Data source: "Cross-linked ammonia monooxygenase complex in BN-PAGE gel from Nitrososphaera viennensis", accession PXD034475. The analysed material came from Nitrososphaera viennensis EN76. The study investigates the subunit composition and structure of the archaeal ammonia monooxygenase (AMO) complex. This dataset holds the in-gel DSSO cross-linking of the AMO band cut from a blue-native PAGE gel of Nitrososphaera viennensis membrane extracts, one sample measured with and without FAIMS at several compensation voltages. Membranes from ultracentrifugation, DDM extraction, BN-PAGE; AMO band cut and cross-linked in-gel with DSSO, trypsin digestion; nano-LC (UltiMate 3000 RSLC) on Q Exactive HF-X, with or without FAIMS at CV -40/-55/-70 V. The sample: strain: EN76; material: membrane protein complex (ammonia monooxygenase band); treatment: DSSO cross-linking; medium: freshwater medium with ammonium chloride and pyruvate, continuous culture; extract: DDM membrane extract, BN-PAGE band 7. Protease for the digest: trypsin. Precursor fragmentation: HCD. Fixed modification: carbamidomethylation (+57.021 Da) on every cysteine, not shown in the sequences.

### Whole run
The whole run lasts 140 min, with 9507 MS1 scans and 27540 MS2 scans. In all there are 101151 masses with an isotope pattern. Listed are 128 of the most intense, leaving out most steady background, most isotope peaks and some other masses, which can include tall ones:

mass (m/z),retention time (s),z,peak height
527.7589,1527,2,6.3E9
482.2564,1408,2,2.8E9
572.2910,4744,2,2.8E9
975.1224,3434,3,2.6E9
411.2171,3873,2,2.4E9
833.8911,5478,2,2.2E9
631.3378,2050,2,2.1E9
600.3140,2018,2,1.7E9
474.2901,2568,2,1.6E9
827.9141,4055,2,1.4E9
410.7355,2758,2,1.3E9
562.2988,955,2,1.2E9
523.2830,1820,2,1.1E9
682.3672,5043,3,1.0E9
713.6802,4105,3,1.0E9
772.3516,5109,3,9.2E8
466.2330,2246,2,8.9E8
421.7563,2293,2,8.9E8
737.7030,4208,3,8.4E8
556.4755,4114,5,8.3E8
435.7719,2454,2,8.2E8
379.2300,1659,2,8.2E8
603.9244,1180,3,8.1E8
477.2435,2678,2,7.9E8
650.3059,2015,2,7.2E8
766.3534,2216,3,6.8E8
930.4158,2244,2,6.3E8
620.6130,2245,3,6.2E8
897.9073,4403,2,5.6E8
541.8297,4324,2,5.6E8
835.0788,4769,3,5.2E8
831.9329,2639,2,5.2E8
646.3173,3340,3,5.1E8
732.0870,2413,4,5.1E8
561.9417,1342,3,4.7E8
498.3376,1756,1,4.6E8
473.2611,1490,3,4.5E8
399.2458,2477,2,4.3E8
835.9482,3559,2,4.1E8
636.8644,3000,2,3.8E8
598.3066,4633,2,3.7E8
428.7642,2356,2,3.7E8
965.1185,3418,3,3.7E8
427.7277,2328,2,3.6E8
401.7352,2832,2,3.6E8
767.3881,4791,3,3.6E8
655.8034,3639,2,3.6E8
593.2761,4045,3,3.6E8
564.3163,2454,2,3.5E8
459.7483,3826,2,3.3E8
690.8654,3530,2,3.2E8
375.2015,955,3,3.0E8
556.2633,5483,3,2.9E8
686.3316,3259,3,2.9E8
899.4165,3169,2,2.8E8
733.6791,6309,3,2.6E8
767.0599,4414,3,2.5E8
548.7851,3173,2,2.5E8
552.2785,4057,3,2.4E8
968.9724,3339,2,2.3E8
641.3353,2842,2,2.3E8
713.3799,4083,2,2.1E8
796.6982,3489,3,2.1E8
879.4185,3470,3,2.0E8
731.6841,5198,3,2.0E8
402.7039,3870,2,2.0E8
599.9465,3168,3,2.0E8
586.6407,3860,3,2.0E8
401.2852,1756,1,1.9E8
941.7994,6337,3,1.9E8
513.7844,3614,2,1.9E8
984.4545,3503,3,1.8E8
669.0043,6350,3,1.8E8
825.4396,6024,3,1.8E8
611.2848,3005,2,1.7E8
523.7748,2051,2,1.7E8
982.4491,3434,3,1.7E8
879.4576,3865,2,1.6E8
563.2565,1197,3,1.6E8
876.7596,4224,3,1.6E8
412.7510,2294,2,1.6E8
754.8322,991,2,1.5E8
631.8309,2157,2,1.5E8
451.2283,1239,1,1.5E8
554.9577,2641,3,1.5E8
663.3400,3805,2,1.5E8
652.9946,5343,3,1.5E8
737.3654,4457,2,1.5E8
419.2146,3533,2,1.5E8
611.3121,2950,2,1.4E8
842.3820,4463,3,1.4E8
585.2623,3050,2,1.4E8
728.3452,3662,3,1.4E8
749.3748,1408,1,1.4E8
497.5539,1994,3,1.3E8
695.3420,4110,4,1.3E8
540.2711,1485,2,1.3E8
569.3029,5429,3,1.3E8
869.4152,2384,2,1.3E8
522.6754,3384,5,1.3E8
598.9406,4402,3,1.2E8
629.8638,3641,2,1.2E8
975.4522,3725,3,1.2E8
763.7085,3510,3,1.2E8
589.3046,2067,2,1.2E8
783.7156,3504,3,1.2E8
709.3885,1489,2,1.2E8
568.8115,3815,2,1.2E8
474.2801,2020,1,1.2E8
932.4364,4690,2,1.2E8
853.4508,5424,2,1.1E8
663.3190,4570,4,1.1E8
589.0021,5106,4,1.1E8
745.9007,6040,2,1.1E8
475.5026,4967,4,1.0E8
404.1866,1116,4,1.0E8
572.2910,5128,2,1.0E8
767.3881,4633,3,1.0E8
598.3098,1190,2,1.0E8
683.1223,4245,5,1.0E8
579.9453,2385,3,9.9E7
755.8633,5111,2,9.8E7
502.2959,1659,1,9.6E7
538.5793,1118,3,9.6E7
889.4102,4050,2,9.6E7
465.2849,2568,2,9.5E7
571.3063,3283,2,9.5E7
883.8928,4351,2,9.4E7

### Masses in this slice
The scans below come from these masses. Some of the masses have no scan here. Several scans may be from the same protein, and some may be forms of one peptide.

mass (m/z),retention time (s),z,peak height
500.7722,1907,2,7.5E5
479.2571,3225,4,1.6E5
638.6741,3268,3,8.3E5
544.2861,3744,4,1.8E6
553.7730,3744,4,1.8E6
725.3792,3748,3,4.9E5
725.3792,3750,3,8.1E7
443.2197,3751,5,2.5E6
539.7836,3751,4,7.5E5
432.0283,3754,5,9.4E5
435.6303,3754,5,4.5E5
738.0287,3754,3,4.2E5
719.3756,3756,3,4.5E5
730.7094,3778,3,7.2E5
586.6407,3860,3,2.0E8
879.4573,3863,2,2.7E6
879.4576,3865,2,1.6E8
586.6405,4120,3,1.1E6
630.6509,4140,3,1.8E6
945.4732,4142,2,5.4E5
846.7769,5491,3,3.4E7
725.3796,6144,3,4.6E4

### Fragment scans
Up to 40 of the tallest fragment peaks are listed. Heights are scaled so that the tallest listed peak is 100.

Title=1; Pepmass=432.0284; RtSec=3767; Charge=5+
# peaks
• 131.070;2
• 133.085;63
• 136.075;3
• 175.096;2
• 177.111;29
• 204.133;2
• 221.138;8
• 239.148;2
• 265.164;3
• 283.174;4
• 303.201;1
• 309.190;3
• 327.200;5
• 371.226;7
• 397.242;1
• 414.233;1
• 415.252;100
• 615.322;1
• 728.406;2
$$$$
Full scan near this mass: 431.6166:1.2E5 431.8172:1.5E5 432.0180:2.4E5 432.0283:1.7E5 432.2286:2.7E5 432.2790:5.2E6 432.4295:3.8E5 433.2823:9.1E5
Call: YPRPTLPAYM[+15.9949]T[-18.0106]PIEPQVGK
How sure: 0.20
Other candidates: YPRPTLPAYM[+15.9949]TPIE[-18.0106]PQVGK 0.10
Identified fragments under the best match: 136.075 = immonium Y, 204.133 = y2, 303.201 = y3, 414.233 = y4-NH3, 615.322 = b5, 728.406 = b6

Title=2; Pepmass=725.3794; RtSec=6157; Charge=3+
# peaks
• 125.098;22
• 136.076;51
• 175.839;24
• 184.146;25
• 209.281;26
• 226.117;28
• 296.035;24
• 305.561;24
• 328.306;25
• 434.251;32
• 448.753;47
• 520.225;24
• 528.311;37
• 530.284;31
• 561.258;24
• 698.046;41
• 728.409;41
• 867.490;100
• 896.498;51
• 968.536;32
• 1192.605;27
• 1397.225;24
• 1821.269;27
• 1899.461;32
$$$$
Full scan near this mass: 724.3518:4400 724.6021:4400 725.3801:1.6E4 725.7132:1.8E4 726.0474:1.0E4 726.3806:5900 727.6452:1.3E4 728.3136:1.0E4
Call: YPRPTLPAYM[+15.9949]TPIEPQVGK
How sure: 0.90
Other candidates: nothing close
Identified fragments: 136.076 = immonium Y, 226.117 = int(PQ), 434.251 = y8++, 448.753 = b8++, 528.311 = y5, 530.284 = b9++, 728.409 = b6, 867.490 = y8, 896.498 = b8, 968.536 = y9

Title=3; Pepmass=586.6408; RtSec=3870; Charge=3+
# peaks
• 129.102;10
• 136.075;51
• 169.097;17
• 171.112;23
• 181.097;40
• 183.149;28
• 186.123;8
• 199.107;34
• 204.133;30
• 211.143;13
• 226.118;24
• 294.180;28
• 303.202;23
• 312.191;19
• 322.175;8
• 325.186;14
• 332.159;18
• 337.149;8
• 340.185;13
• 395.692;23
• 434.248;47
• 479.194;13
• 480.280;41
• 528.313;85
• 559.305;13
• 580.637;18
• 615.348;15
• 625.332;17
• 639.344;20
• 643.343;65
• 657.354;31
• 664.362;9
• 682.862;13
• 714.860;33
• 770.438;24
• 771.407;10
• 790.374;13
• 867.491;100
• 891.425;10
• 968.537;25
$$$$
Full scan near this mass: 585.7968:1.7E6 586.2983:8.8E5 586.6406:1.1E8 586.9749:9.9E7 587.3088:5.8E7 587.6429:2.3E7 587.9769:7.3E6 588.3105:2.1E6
Compared with scan 2, this peptide measures about 416.22 Da lighter. Recurring here: that scan's y5, y8, y8++ and y9. Moved by the same mass: that scan's b6 to 312.191 (b3 here), b8 to 480.280 (b5 here).
Call: PTLPAYM[+15.9949]TPIEPQVGK
How sure: 0.99
Other candidates: nothing close
Identified fragments: 129.102 = y1-H2O, 136.075 = immonium Y, 169.097 = int(PA), 171.112 = a2, 181.097 = b2-H2O, 183.149 = int(LP-CO), 186.123 = y2-H2O, 199.107 = b2, 204.133 = y2, 211.143 = int(LP), 226.118 = int(PQ), 294.180 = b3-H2O, 303.202 = y3, 312.191 = b3, 322.175 = int(PIE-H2O), 325.186 = int(PQV), 332.159 = int(PAY), 340.185 = int(PIE), 434.248 = y8++, 479.194 = int(PAYM[+15.9949]), 480.280 = b5, 528.313 = y5, 580.637 = parent-H2O+++, 615.348 = a6, 625.332 = b6-H2O, 639.344 = y6-H2O, 643.343 = b6, 657.354 = y6, 664.362 = int(PIEPQV), 714.860 = y13-H2O++, 770.438 = y7, 771.407 = y14-H2O++, 790.374 = b7, 867.491 = y8, 891.425 = b8, 968.537 = y9

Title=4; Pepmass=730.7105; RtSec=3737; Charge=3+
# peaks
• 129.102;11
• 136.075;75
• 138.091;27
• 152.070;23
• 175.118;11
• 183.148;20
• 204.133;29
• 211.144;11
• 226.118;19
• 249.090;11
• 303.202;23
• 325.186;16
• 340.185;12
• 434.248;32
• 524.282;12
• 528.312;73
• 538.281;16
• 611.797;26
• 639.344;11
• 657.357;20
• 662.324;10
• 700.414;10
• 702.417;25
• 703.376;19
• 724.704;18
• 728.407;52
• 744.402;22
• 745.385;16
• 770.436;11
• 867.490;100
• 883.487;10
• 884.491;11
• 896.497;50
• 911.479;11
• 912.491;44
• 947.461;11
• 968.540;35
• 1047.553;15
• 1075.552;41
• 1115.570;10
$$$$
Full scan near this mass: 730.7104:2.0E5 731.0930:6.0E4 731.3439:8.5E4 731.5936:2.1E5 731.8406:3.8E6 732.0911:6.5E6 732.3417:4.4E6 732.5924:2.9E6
Call: YPRPTLP[+15.9949]AYM[+15.9949]TPIEPQVGK
How sure: 0.45
Other candidates: YP[+15.9949]RPTLPAYM[+15.9949]TPIEPQVGK 0.10; YPRP[+15.9949]TLPAYM[+15.9949]TPIEPQVGK 0.10
Identified fragments under the best match: 129.102 = y1-H2O, 136.075 = immonium Y, 183.148 = int(PI-CO), 204.133 = y2, 211.144 = int(PI), 226.118 = int(PQ), 249.090 = int(M[+15.9949]T), 303.202 = y3, 325.186 = int(PQV), 340.185 = int(PIE), 434.248 = y8++, 528.312 = y5, 538.281 = b9++, 611.797 = b10++, 639.344 = y6-H2O, 657.357 = y6, 662.324 = b11++, 700.414 = a6, 724.704 = parent-H2O+++, 728.407 = b6, 770.436 = y7, 867.490 = y8, 884.491 = a8, 912.491 = b8, 968.540 = y9, 1047.553 = a9, 1075.552 = b9, 1115.570 = y10

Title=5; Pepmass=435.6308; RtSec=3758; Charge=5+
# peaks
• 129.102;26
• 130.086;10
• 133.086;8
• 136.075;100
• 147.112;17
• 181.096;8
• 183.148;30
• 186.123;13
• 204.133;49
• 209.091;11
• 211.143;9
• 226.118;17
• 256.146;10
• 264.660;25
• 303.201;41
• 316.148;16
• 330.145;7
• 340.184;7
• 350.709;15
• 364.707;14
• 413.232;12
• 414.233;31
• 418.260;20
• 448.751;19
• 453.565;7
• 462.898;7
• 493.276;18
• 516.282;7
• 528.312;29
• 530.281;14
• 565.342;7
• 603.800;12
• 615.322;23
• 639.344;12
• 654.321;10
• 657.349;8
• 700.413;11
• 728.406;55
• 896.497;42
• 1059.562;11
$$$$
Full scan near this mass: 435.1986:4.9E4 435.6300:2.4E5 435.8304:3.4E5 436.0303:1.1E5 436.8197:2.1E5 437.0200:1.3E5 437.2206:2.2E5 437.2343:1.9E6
Same neutral mass as scan 2, at another charge, but 40 min earlier. Recurring here: scan 2's b6, b8, b8++, b9++ and y5.
Call: YPRPTLPAYM[+15.9949]TPIEPQVGK
How sure: 0.99
Other candidates: nothing close
Identified fragments: 129.102 = y1-H2O, 130.086 = y1-NH3, 136.075 = immonium Y, 147.112 = y1, 183.148 = int(LP-CO), 186.123 = y2-H2O, 204.133 = y2, 211.143 = int(LP), 226.118 = int(PQ), 256.146 = y5-NH3++, 264.660 = y5++, 303.201 = y3, 340.184 = int(PIE), 364.707 = b6++, 413.232 = b7++, 414.233 = y4-NH3, 448.751 = b8++, 528.312 = y5, 530.281 = b9++, 565.342 = int(PRPTL), 603.800 = b10++, 615.322 = b5, 639.344 = y6-H2O, 654.321 = b11++, 657.349 = y6, 700.413 = a6, 728.406 = b6, 896.497 = b8, 1059.562 = b9

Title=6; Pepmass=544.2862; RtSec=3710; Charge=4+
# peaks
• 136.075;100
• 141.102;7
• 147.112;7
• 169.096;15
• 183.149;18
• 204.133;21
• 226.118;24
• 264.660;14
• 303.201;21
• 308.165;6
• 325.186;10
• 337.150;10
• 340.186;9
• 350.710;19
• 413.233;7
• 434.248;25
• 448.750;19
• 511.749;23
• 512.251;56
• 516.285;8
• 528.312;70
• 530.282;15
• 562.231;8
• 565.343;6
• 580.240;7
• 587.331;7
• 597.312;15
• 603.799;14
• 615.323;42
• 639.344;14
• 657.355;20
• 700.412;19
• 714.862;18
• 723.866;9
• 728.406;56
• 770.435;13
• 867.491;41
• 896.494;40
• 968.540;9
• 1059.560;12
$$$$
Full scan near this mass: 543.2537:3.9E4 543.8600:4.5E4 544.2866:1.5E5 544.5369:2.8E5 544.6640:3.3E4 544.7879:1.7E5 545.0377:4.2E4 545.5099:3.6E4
The same neutral mass as scan 2, at another charge, but 41 min earlier. The peaks in common include that scan's b6, b8, b8++, b9++, y5, y8, y8++ and y9.
Call: YPRPTLPAYM[+15.9949]TPIEPQVGK
How sure: 0.99
Other candidates: nothing close
Identified fragments: 136.075 = immonium Y, 141.102 = int(PA-CO), 147.112 = y1, 169.096 = int(PA), 204.133 = y2, 226.118 = int(PQ), 264.660 = y5++, 303.201 = y3, 308.165 = b5++, 325.186 = int(PQV), 340.186 = int(PIE), 413.233 = b7++, 434.248 = y8++, 448.750 = b8++, 528.312 = y5, 530.282 = b9++, 565.343 = int(PRPTL), 580.240 = int(PAYM[+15.9949]T), 587.331 = a5, 597.312 = b5-H2O, 603.799 = b10++, 615.323 = b5, 639.344 = y6-H2O, 657.355 = y6, 700.412 = a6, 714.862 = y13-H2O++, 723.866 = y13++, 728.406 = b6, 770.435 = y7, 867.491 = y8, 896.494 = b8, 968.540 = y9, 1059.560 = b9

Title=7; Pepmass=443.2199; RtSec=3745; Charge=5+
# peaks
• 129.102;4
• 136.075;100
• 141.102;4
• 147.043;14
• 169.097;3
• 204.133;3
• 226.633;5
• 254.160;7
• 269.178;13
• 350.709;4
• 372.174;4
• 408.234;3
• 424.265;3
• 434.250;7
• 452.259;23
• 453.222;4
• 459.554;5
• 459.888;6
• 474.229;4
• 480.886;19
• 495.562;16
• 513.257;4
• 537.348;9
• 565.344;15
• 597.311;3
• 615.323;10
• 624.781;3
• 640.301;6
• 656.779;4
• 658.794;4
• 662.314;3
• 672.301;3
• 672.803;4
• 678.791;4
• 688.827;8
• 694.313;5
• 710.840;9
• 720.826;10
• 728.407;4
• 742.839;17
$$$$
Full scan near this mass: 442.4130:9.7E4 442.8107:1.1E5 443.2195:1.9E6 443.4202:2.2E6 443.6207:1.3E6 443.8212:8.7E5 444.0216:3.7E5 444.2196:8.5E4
Call: YPRPTLPAYM[+15.9949]TPIEPQVGK + a calcium ion in place of two protons (+37.947 Da) (site open)
How sure: 0.40
Other candidates: nothing close
Identified fragments: 129.102 = y1-H2O, 136.075 = immonium Y, 141.102 = int(PA-CO), 169.097 = int(PA), 204.133 = y2, 254.160 = int(PR), 452.259 = int(PRPT), 453.222 = y8++, 565.344 = int(PRPTL), 597.311 = b5-H2O, 615.323 = b5, 658.794 = y11++, 662.314 = y12-CH4SO++, 694.313 = y12++, 710.840 = y13-CH4SO++, 728.407 = b6, 742.839 = y13++

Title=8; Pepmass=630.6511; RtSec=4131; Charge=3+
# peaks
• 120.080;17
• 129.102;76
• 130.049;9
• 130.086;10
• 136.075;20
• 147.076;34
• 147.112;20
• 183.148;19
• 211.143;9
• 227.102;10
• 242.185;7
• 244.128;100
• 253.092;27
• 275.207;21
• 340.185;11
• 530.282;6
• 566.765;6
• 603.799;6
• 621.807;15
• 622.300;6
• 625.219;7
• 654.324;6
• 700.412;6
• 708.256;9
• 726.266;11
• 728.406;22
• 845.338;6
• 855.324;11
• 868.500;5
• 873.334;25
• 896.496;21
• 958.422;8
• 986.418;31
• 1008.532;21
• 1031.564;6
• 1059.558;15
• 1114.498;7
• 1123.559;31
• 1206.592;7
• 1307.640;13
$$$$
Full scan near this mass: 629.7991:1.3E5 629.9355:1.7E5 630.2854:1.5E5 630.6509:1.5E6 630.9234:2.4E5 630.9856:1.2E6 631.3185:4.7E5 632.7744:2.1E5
Relative to scan 6, this peptide measures about 284.18 Da lighter. Recurring here: that scan's b6, b8, b9, b9++ and b10++. Moved by the same mass: that scan's y5 to 244.128 (y2 here).
Call: YPRPTLPAYM[+15.9949]TPIEPQ
How sure: 0.90
Other candidates: nothing close
Identified fragments: 130.049 = y1-NH3, 136.075 = immonium Y, 147.076 = y1, 227.102 = y2-NH3, 244.128 = y2, 340.185 = int(PIE), 530.282 = b9++, 603.799 = b10++, 654.324 = b11++, 700.412 = a6, 728.406 = b6, 868.500 = a8, 896.496 = b8, 1031.564 = a9, 1059.558 = b9, 1206.592 = b10, 1307.640 = b11

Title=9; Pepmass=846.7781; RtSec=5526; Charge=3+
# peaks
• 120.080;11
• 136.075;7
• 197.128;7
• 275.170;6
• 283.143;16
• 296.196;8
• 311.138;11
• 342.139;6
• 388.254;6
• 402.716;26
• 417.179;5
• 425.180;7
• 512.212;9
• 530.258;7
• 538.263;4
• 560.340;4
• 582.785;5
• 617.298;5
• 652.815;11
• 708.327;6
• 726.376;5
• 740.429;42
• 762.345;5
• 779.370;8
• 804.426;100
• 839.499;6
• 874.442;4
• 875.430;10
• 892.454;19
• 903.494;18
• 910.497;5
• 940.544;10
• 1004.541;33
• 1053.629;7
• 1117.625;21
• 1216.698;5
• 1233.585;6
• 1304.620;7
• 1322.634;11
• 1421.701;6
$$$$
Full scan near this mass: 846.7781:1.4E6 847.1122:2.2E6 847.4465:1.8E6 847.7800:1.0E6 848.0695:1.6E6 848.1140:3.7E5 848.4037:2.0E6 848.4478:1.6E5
Call: FYNSPVALGSGASAVLTVPM[+15.9949]TALGAK
How sure: 0.99
Other candidates: nothing close
Identified fragments: 120.080 = immonium F, 136.075 = immonium Y, 197.128 = int(PV), 275.170 = y3, 283.143 = a2, 311.138 = b2, 388.254 = y4, 402.716 = y8++, 417.179 = int(PM[+15.9949]TA), 425.180 = b3, 512.212 = b4, 560.340 = y6, 708.327 = b6, 740.429 = y8-CH4SO, 762.345 = b7-NH3, 779.370 = b7, 804.426 = y8, 839.499 = y9-CH4SO, 874.442 = b8-H2O, 875.430 = b8-NH3, 892.454 = b8, 903.494 = y9, 940.544 = y10-CH4SO, 1004.541 = y10, 1053.629 = y11-CH4SO, 1117.625 = y11, 1216.698 = y12, 1233.585 = b13-H2O, 1304.620 = b14-H2O, 1322.634 = b14, 1421.701 = b15

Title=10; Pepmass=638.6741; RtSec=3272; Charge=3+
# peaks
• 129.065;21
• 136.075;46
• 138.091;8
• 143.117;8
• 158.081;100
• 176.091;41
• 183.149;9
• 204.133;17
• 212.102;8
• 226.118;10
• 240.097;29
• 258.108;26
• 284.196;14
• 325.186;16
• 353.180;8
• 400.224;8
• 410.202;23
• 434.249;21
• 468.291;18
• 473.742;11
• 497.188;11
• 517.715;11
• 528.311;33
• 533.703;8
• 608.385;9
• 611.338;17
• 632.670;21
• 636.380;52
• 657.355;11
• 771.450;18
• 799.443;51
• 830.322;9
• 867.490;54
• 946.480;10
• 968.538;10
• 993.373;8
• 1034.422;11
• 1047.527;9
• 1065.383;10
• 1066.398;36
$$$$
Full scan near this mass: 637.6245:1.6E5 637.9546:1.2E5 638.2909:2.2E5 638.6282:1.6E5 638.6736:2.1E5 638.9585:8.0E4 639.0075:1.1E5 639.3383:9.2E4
Against scan 3, this peptide measures about 156.10 Da heavier. Shared peaks include scan 3's y2, y5, y6, y8, y8++ and y9. Shifted by that mass: scan 3's b3 to 468.291 (b4 here), b5 to 636.380 (b6 here), b6 to 799.443 (b7 here), b7 to 946.480 (b8 here), b8 to 1047.527 (b9 here).
Call: RPTLPAYM[+15.9949]TPIEPQVGK
How sure: 0.99
Other candidates: nothing close
Identified fragments: 136.075 = immonium Y, 204.133 = y2, 226.118 = int(PQ), 325.186 = int(PQV), 400.224 = b7++, 434.249 = y8++, 468.291 = b4, 473.742 = b8++, 528.311 = y5, 608.385 = a6, 632.670 = parent-H2O+++, 636.380 = b6, 657.355 = y6, 771.450 = a7, 799.443 = b7, 867.490 = y8, 946.480 = b8, 968.538 = y9, 1047.527 = b9

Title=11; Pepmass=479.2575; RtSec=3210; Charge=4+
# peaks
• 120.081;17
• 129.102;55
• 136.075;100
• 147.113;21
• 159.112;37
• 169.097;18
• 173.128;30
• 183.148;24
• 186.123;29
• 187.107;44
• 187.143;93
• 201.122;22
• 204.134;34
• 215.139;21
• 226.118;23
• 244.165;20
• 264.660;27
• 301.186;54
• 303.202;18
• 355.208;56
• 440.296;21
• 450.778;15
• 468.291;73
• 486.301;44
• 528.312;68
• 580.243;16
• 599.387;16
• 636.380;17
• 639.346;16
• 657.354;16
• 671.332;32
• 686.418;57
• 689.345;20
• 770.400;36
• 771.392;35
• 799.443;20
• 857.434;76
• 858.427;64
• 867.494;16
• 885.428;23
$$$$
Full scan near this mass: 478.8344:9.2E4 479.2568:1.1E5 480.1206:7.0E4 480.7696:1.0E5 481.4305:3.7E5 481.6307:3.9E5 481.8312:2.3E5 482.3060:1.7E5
Same neutral mass as scan 10, in a different charge state. Shared peaks include that scan's b4, b6, b7, y2, y5, y6 and y8.
Call: RPTLPAYM[+15.9949]TPIEPQVGK
How sure: 0.98
Other candidates: nothing close
Identified fragments: 129.102 = y1-H2O, 136.075 = immonium Y, 147.113 = y1, 186.123 = y2-H2O, 187.107 = y2-NH3, 204.134 = y2, 264.660 = y5++, 303.202 = y3, 355.208 = b3, 440.296 = a4, 468.291 = b4, 528.312 = y5, 580.243 = int(PAYM[+15.9949]T), 636.380 = b6, 639.346 = y6-H2O, 657.354 = y6, 799.443 = b7, 867.494 = y8

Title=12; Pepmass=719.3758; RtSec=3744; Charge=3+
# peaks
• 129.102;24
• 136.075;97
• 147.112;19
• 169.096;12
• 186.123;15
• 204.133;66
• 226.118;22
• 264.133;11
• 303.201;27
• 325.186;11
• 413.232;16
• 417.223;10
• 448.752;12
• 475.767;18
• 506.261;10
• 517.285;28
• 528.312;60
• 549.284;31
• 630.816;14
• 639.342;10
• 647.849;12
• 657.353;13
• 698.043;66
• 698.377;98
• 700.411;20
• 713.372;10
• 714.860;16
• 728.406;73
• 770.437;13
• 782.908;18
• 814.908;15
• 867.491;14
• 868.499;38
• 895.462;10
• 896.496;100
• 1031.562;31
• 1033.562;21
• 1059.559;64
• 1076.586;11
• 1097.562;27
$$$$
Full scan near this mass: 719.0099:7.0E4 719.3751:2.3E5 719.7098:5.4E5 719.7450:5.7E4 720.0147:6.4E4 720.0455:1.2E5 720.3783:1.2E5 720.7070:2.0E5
Compared with scan 6, the neutral mass is about 18.01 Da lighter. The peaks in common include that scan's b9, y1, y2, y3, y5, y6, y7 and y8. Shifted by that mass, divided by the ion's charge: scan 6's y13++ to 714.860.
Call: YPRPTLPAYM[+15.9949]T[-18.0106]PIEPQVGK
How sure: 0.90
Other candidates: nothing close
Identified fragments: 129.102 = y1-H2O, 136.075 = immonium Y, 147.112 = y1, 169.096 = int(PA), 186.123 = y2-H2O, 204.133 = y2, 226.118 = int(PQ), 303.201 = y3, 325.186 = int(PQV), 413.232 = b7++, 417.223 = b3, 448.752 = b8++, 475.767 = y9++, 517.285 = y10-CH4SO++, 528.312 = y5, 549.284 = y10++, 630.816 = y11++, 639.342 = y6-H2O, 657.353 = y6, 698.043 = parent-CH4SO+++, 698.377 = parent-CH4SO+++ iso1, 700.411 = a6, 713.372 = parent-H2O+++, 714.860 = y13++, 728.406 = b6, 770.437 = y7, 814.908 = b14++, 867.491 = y8, 868.499 = a8, 896.496 = b8, 1031.562 = a9, 1033.562 = y10-CH4SO, 1059.559 = b9, 1097.562 = y10

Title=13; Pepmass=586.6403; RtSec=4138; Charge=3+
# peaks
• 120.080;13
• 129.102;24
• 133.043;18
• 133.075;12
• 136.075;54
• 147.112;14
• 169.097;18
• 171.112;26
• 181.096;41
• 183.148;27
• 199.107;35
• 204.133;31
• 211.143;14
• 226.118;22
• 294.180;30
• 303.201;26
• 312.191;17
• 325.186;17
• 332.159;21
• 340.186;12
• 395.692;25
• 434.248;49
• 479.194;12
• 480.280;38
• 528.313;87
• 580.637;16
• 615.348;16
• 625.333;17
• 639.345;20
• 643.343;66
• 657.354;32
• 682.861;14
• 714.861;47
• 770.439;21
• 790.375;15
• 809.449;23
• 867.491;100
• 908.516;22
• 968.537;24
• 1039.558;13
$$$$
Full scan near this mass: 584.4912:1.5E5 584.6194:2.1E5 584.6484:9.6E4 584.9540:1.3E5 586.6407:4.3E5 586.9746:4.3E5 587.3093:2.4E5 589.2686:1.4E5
Same precursor as scan 3, but 4 min later. The peaks in common include that scan's y2, y3, y5, y6, y7, y8, y8++ and y9.
Call: PTLPAYM[+15.9949]TPIEPQVGK
How sure: 0.99
Other candidates: nothing close
Identified fragments: 129.102 = y1-H2O, 136.075 = immonium Y, 147.112 = y1, 169.097 = int(PA), 171.112 = a2, 181.096 = b2-H2O, 183.148 = int(LP-CO), 199.107 = b2, 204.133 = y2, 211.143 = int(LP), 226.118 = int(PQ), 294.180 = b3-H2O, 303.201 = y3, 312.191 = b3, 325.186 = int(PQV), 332.159 = int(PAY), 340.186 = int(PIE), 434.248 = y8++, 479.194 = int(PAYM[+15.9949]), 480.280 = b5, 528.313 = y5, 580.637 = parent-H2O+++, 615.348 = a6, 625.333 = b6-H2O, 639.345 = y6-H2O, 643.343 = b6, 657.354 = y6, 714.861 = y13-H2O++, 770.439 = y7, 790.375 = b7, 867.491 = y8, 968.537 = y9

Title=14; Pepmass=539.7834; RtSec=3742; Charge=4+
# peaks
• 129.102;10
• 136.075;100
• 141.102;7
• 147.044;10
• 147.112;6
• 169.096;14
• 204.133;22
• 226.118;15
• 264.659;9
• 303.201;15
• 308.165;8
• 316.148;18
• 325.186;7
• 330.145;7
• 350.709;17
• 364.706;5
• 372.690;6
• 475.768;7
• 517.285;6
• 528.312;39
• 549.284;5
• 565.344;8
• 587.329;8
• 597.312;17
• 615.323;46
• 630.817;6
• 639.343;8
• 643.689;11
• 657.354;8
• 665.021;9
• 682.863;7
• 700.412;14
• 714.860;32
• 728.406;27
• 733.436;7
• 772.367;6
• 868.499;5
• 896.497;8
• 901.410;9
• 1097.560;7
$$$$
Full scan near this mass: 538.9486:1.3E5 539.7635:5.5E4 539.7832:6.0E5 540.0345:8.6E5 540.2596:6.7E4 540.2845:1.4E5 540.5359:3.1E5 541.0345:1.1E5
Same neutral mass as scan 12, at another charge and at about the same time. Recurring here: that scan's y3, y5, y6, y9++, y10, y10++, y11++ and y13++.
Call: YPRPTLPAYM[+15.9949]T[-18.0106]PIEPQVGK
How sure: 0.80
Other candidates: nothing close
Identified fragments: 129.102 = y1-H2O, 136.075 = immonium Y, 141.102 = int(PA-CO), 147.112 = y1, 169.096 = int(PA), 204.133 = y2, 226.118 = int(PQ), 264.659 = y5++, 303.201 = y3, 308.165 = b5++, 325.186 = int(PQV), 364.706 = b6++, 475.768 = y9++, 517.285 = y10-CH4SO++, 528.312 = y5, 549.284 = y10++, 565.344 = int(PRPTL), 587.329 = a5, 597.312 = b5-H2O, 615.323 = b5, 630.817 = y11++, 639.343 = y6-H2O, 657.354 = y6, 665.021 = y18+++, 682.863 = y13-CH4SO++, 700.412 = a6, 714.860 = y13++, 728.406 = b6, 868.499 = a8, 896.497 = b8, 1097.560 = y10

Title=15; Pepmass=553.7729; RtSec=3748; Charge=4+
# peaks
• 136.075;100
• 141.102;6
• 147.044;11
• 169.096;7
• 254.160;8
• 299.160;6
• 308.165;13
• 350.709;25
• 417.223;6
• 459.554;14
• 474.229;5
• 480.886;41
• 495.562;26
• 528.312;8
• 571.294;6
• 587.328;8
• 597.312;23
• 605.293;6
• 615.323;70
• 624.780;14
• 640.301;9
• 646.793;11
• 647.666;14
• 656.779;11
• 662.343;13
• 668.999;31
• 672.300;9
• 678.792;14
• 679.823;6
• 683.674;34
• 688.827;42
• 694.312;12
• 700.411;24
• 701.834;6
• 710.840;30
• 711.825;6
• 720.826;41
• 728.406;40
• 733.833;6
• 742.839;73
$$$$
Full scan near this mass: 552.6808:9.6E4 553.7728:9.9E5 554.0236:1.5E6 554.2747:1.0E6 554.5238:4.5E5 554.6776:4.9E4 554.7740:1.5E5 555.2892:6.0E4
Call: YPRPTLPAYM[+15.9949]TPIEPQVGK + a calcium ion in place of two protons (+37.947 Da) (site open)
How sure: 0.35
Other candidates: nothing close
Identified fragments: 136.075 = immonium Y, 141.102 = int(PA-CO), 169.096 = int(PA), 254.160 = int(PR), 299.160 = b5-H2O++, 308.165 = b5++, 417.223 = b3, 528.312 = y5, 587.328 = a5, 597.312 = b5-H2O, 615.323 = b5, 683.674 = y18+++, 694.312 = y12++, 700.411 = a6, 710.840 = y13-CH4SO++, 728.406 = b6, 733.833 = y13-H2O++, 742.839 = y13++

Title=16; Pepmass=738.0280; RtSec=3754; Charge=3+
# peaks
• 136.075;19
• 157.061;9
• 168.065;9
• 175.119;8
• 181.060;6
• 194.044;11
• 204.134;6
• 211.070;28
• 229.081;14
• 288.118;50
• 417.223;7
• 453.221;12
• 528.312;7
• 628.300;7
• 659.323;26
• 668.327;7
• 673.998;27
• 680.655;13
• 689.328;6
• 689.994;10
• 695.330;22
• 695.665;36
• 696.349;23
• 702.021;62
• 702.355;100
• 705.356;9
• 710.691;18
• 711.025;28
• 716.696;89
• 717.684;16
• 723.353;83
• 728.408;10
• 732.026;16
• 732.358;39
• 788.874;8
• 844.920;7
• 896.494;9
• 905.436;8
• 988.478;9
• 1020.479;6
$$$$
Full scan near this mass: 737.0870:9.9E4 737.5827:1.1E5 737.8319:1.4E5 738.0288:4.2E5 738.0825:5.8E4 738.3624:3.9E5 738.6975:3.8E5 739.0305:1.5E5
Call: YPRPTLPAYM[+15.9949]TPIEPQVGK plus a calcium ion in place of two protons (+37.947 Da), site not determined
How sure: 0.40
Other candidates: nothing close
Identified fragments: 136.075 = immonium Y, 204.134 = y2, 417.223 = b3, 453.221 = y8++, 528.312 = y5, 716.696 = parent-CH4SO+++, 728.408 = b6, 732.026 = parent-H2O+++, 732.358 = parent-NH3+++, 896.494 = b8, 905.436 = y8, 988.478 = y9-H2O

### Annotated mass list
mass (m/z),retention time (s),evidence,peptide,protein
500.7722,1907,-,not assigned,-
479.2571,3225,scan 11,RPTLPAYM[+15.9949]TPIEPQVGK,amoA
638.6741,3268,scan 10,RPTLPAYM[+15.9949]TPIEPQVGK,amoA
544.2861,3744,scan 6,YPRPTLPAYM[+15.9949]TPIEPQVGK,amoA
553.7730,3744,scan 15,YPRPTLPAYM[+15.9949]TPIEPQVGK + a calcium ion in place of two protons (+37.947 Da) (site open) (only a guess),"amoA, if the peptide is right"
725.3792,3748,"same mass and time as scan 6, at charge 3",YPRPTLPAYM[+15.9949]TPIEPQVGK,amoA
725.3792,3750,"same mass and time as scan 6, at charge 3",YPRPTLPAYM[+15.9949]TPIEPQVGK,amoA
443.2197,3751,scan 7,"YPRPTLPAYM[+15.9949]TPIEPQVGK, carrying a calcium ion in place of two protons (+37.947 Da) at an undetermined site (only a guess)","amoA, if the peptide is right"
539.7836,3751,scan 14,YPRPTLPAYM[+15.9949]T[-18.0106]PIEPQVGK (uncertain),"amoA, if the peptide is right"
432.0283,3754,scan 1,YPRPTLPAYM[+15.9949]T[-18.0106]PIEPQVGK (only a guess),"amoA, if the peptide is right"
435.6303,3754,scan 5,YPRPTLPAYM[+15.9949]TPIEPQVGK,amoA
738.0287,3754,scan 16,"YPRPTLPAYM[+15.9949]TPIEPQVGK plus a calcium ion in place of two protons (+37.947 Da), site not determined (only a guess)","amoA, if the peptide is right"
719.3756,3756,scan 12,YPRPTLPAYM[+15.9949]T[-18.0106]PIEPQVGK,amoA
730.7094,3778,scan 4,YPRPTLP[+15.9949]AYM[+15.9949]TPIEPQVGK (only a guess),"amoA, if the peptide is right"
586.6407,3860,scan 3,PTLPAYM[+15.9949]TPIEPQVGK,amoA
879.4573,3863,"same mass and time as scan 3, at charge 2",PTLPAYM[+15.9949]TPIEPQVGK,amoA
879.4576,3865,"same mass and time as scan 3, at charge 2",PTLPAYM[+15.9949]TPIEPQVGK,amoA
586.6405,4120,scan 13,PTLPAYM[+15.9949]TPIEPQVGK,amoA
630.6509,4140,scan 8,YPRPTLPAYM[+15.9949]TPIEPQ,amoA
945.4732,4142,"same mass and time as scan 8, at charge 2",YPRPTLPAYM[+15.9949]TPIEPQ,amoA
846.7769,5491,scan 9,FYNSPVALGSGASAVLTVPM[+15.9949]TALGAK,amoA
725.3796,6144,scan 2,YPRPTLPAYM[+15.9949]TPIEPQVGK,amoA

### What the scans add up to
- Scans 2, 3, 5, 6, 8, 9, 10, 11, 12 and 13: 5 peptides of Ammonia-monooxygenase subunit A (amoA, F4N9Y5). These scans cover residues 156-200 of its 216 residues. Scans 1, 4, 7, 14, 15 and 16 may belong here too.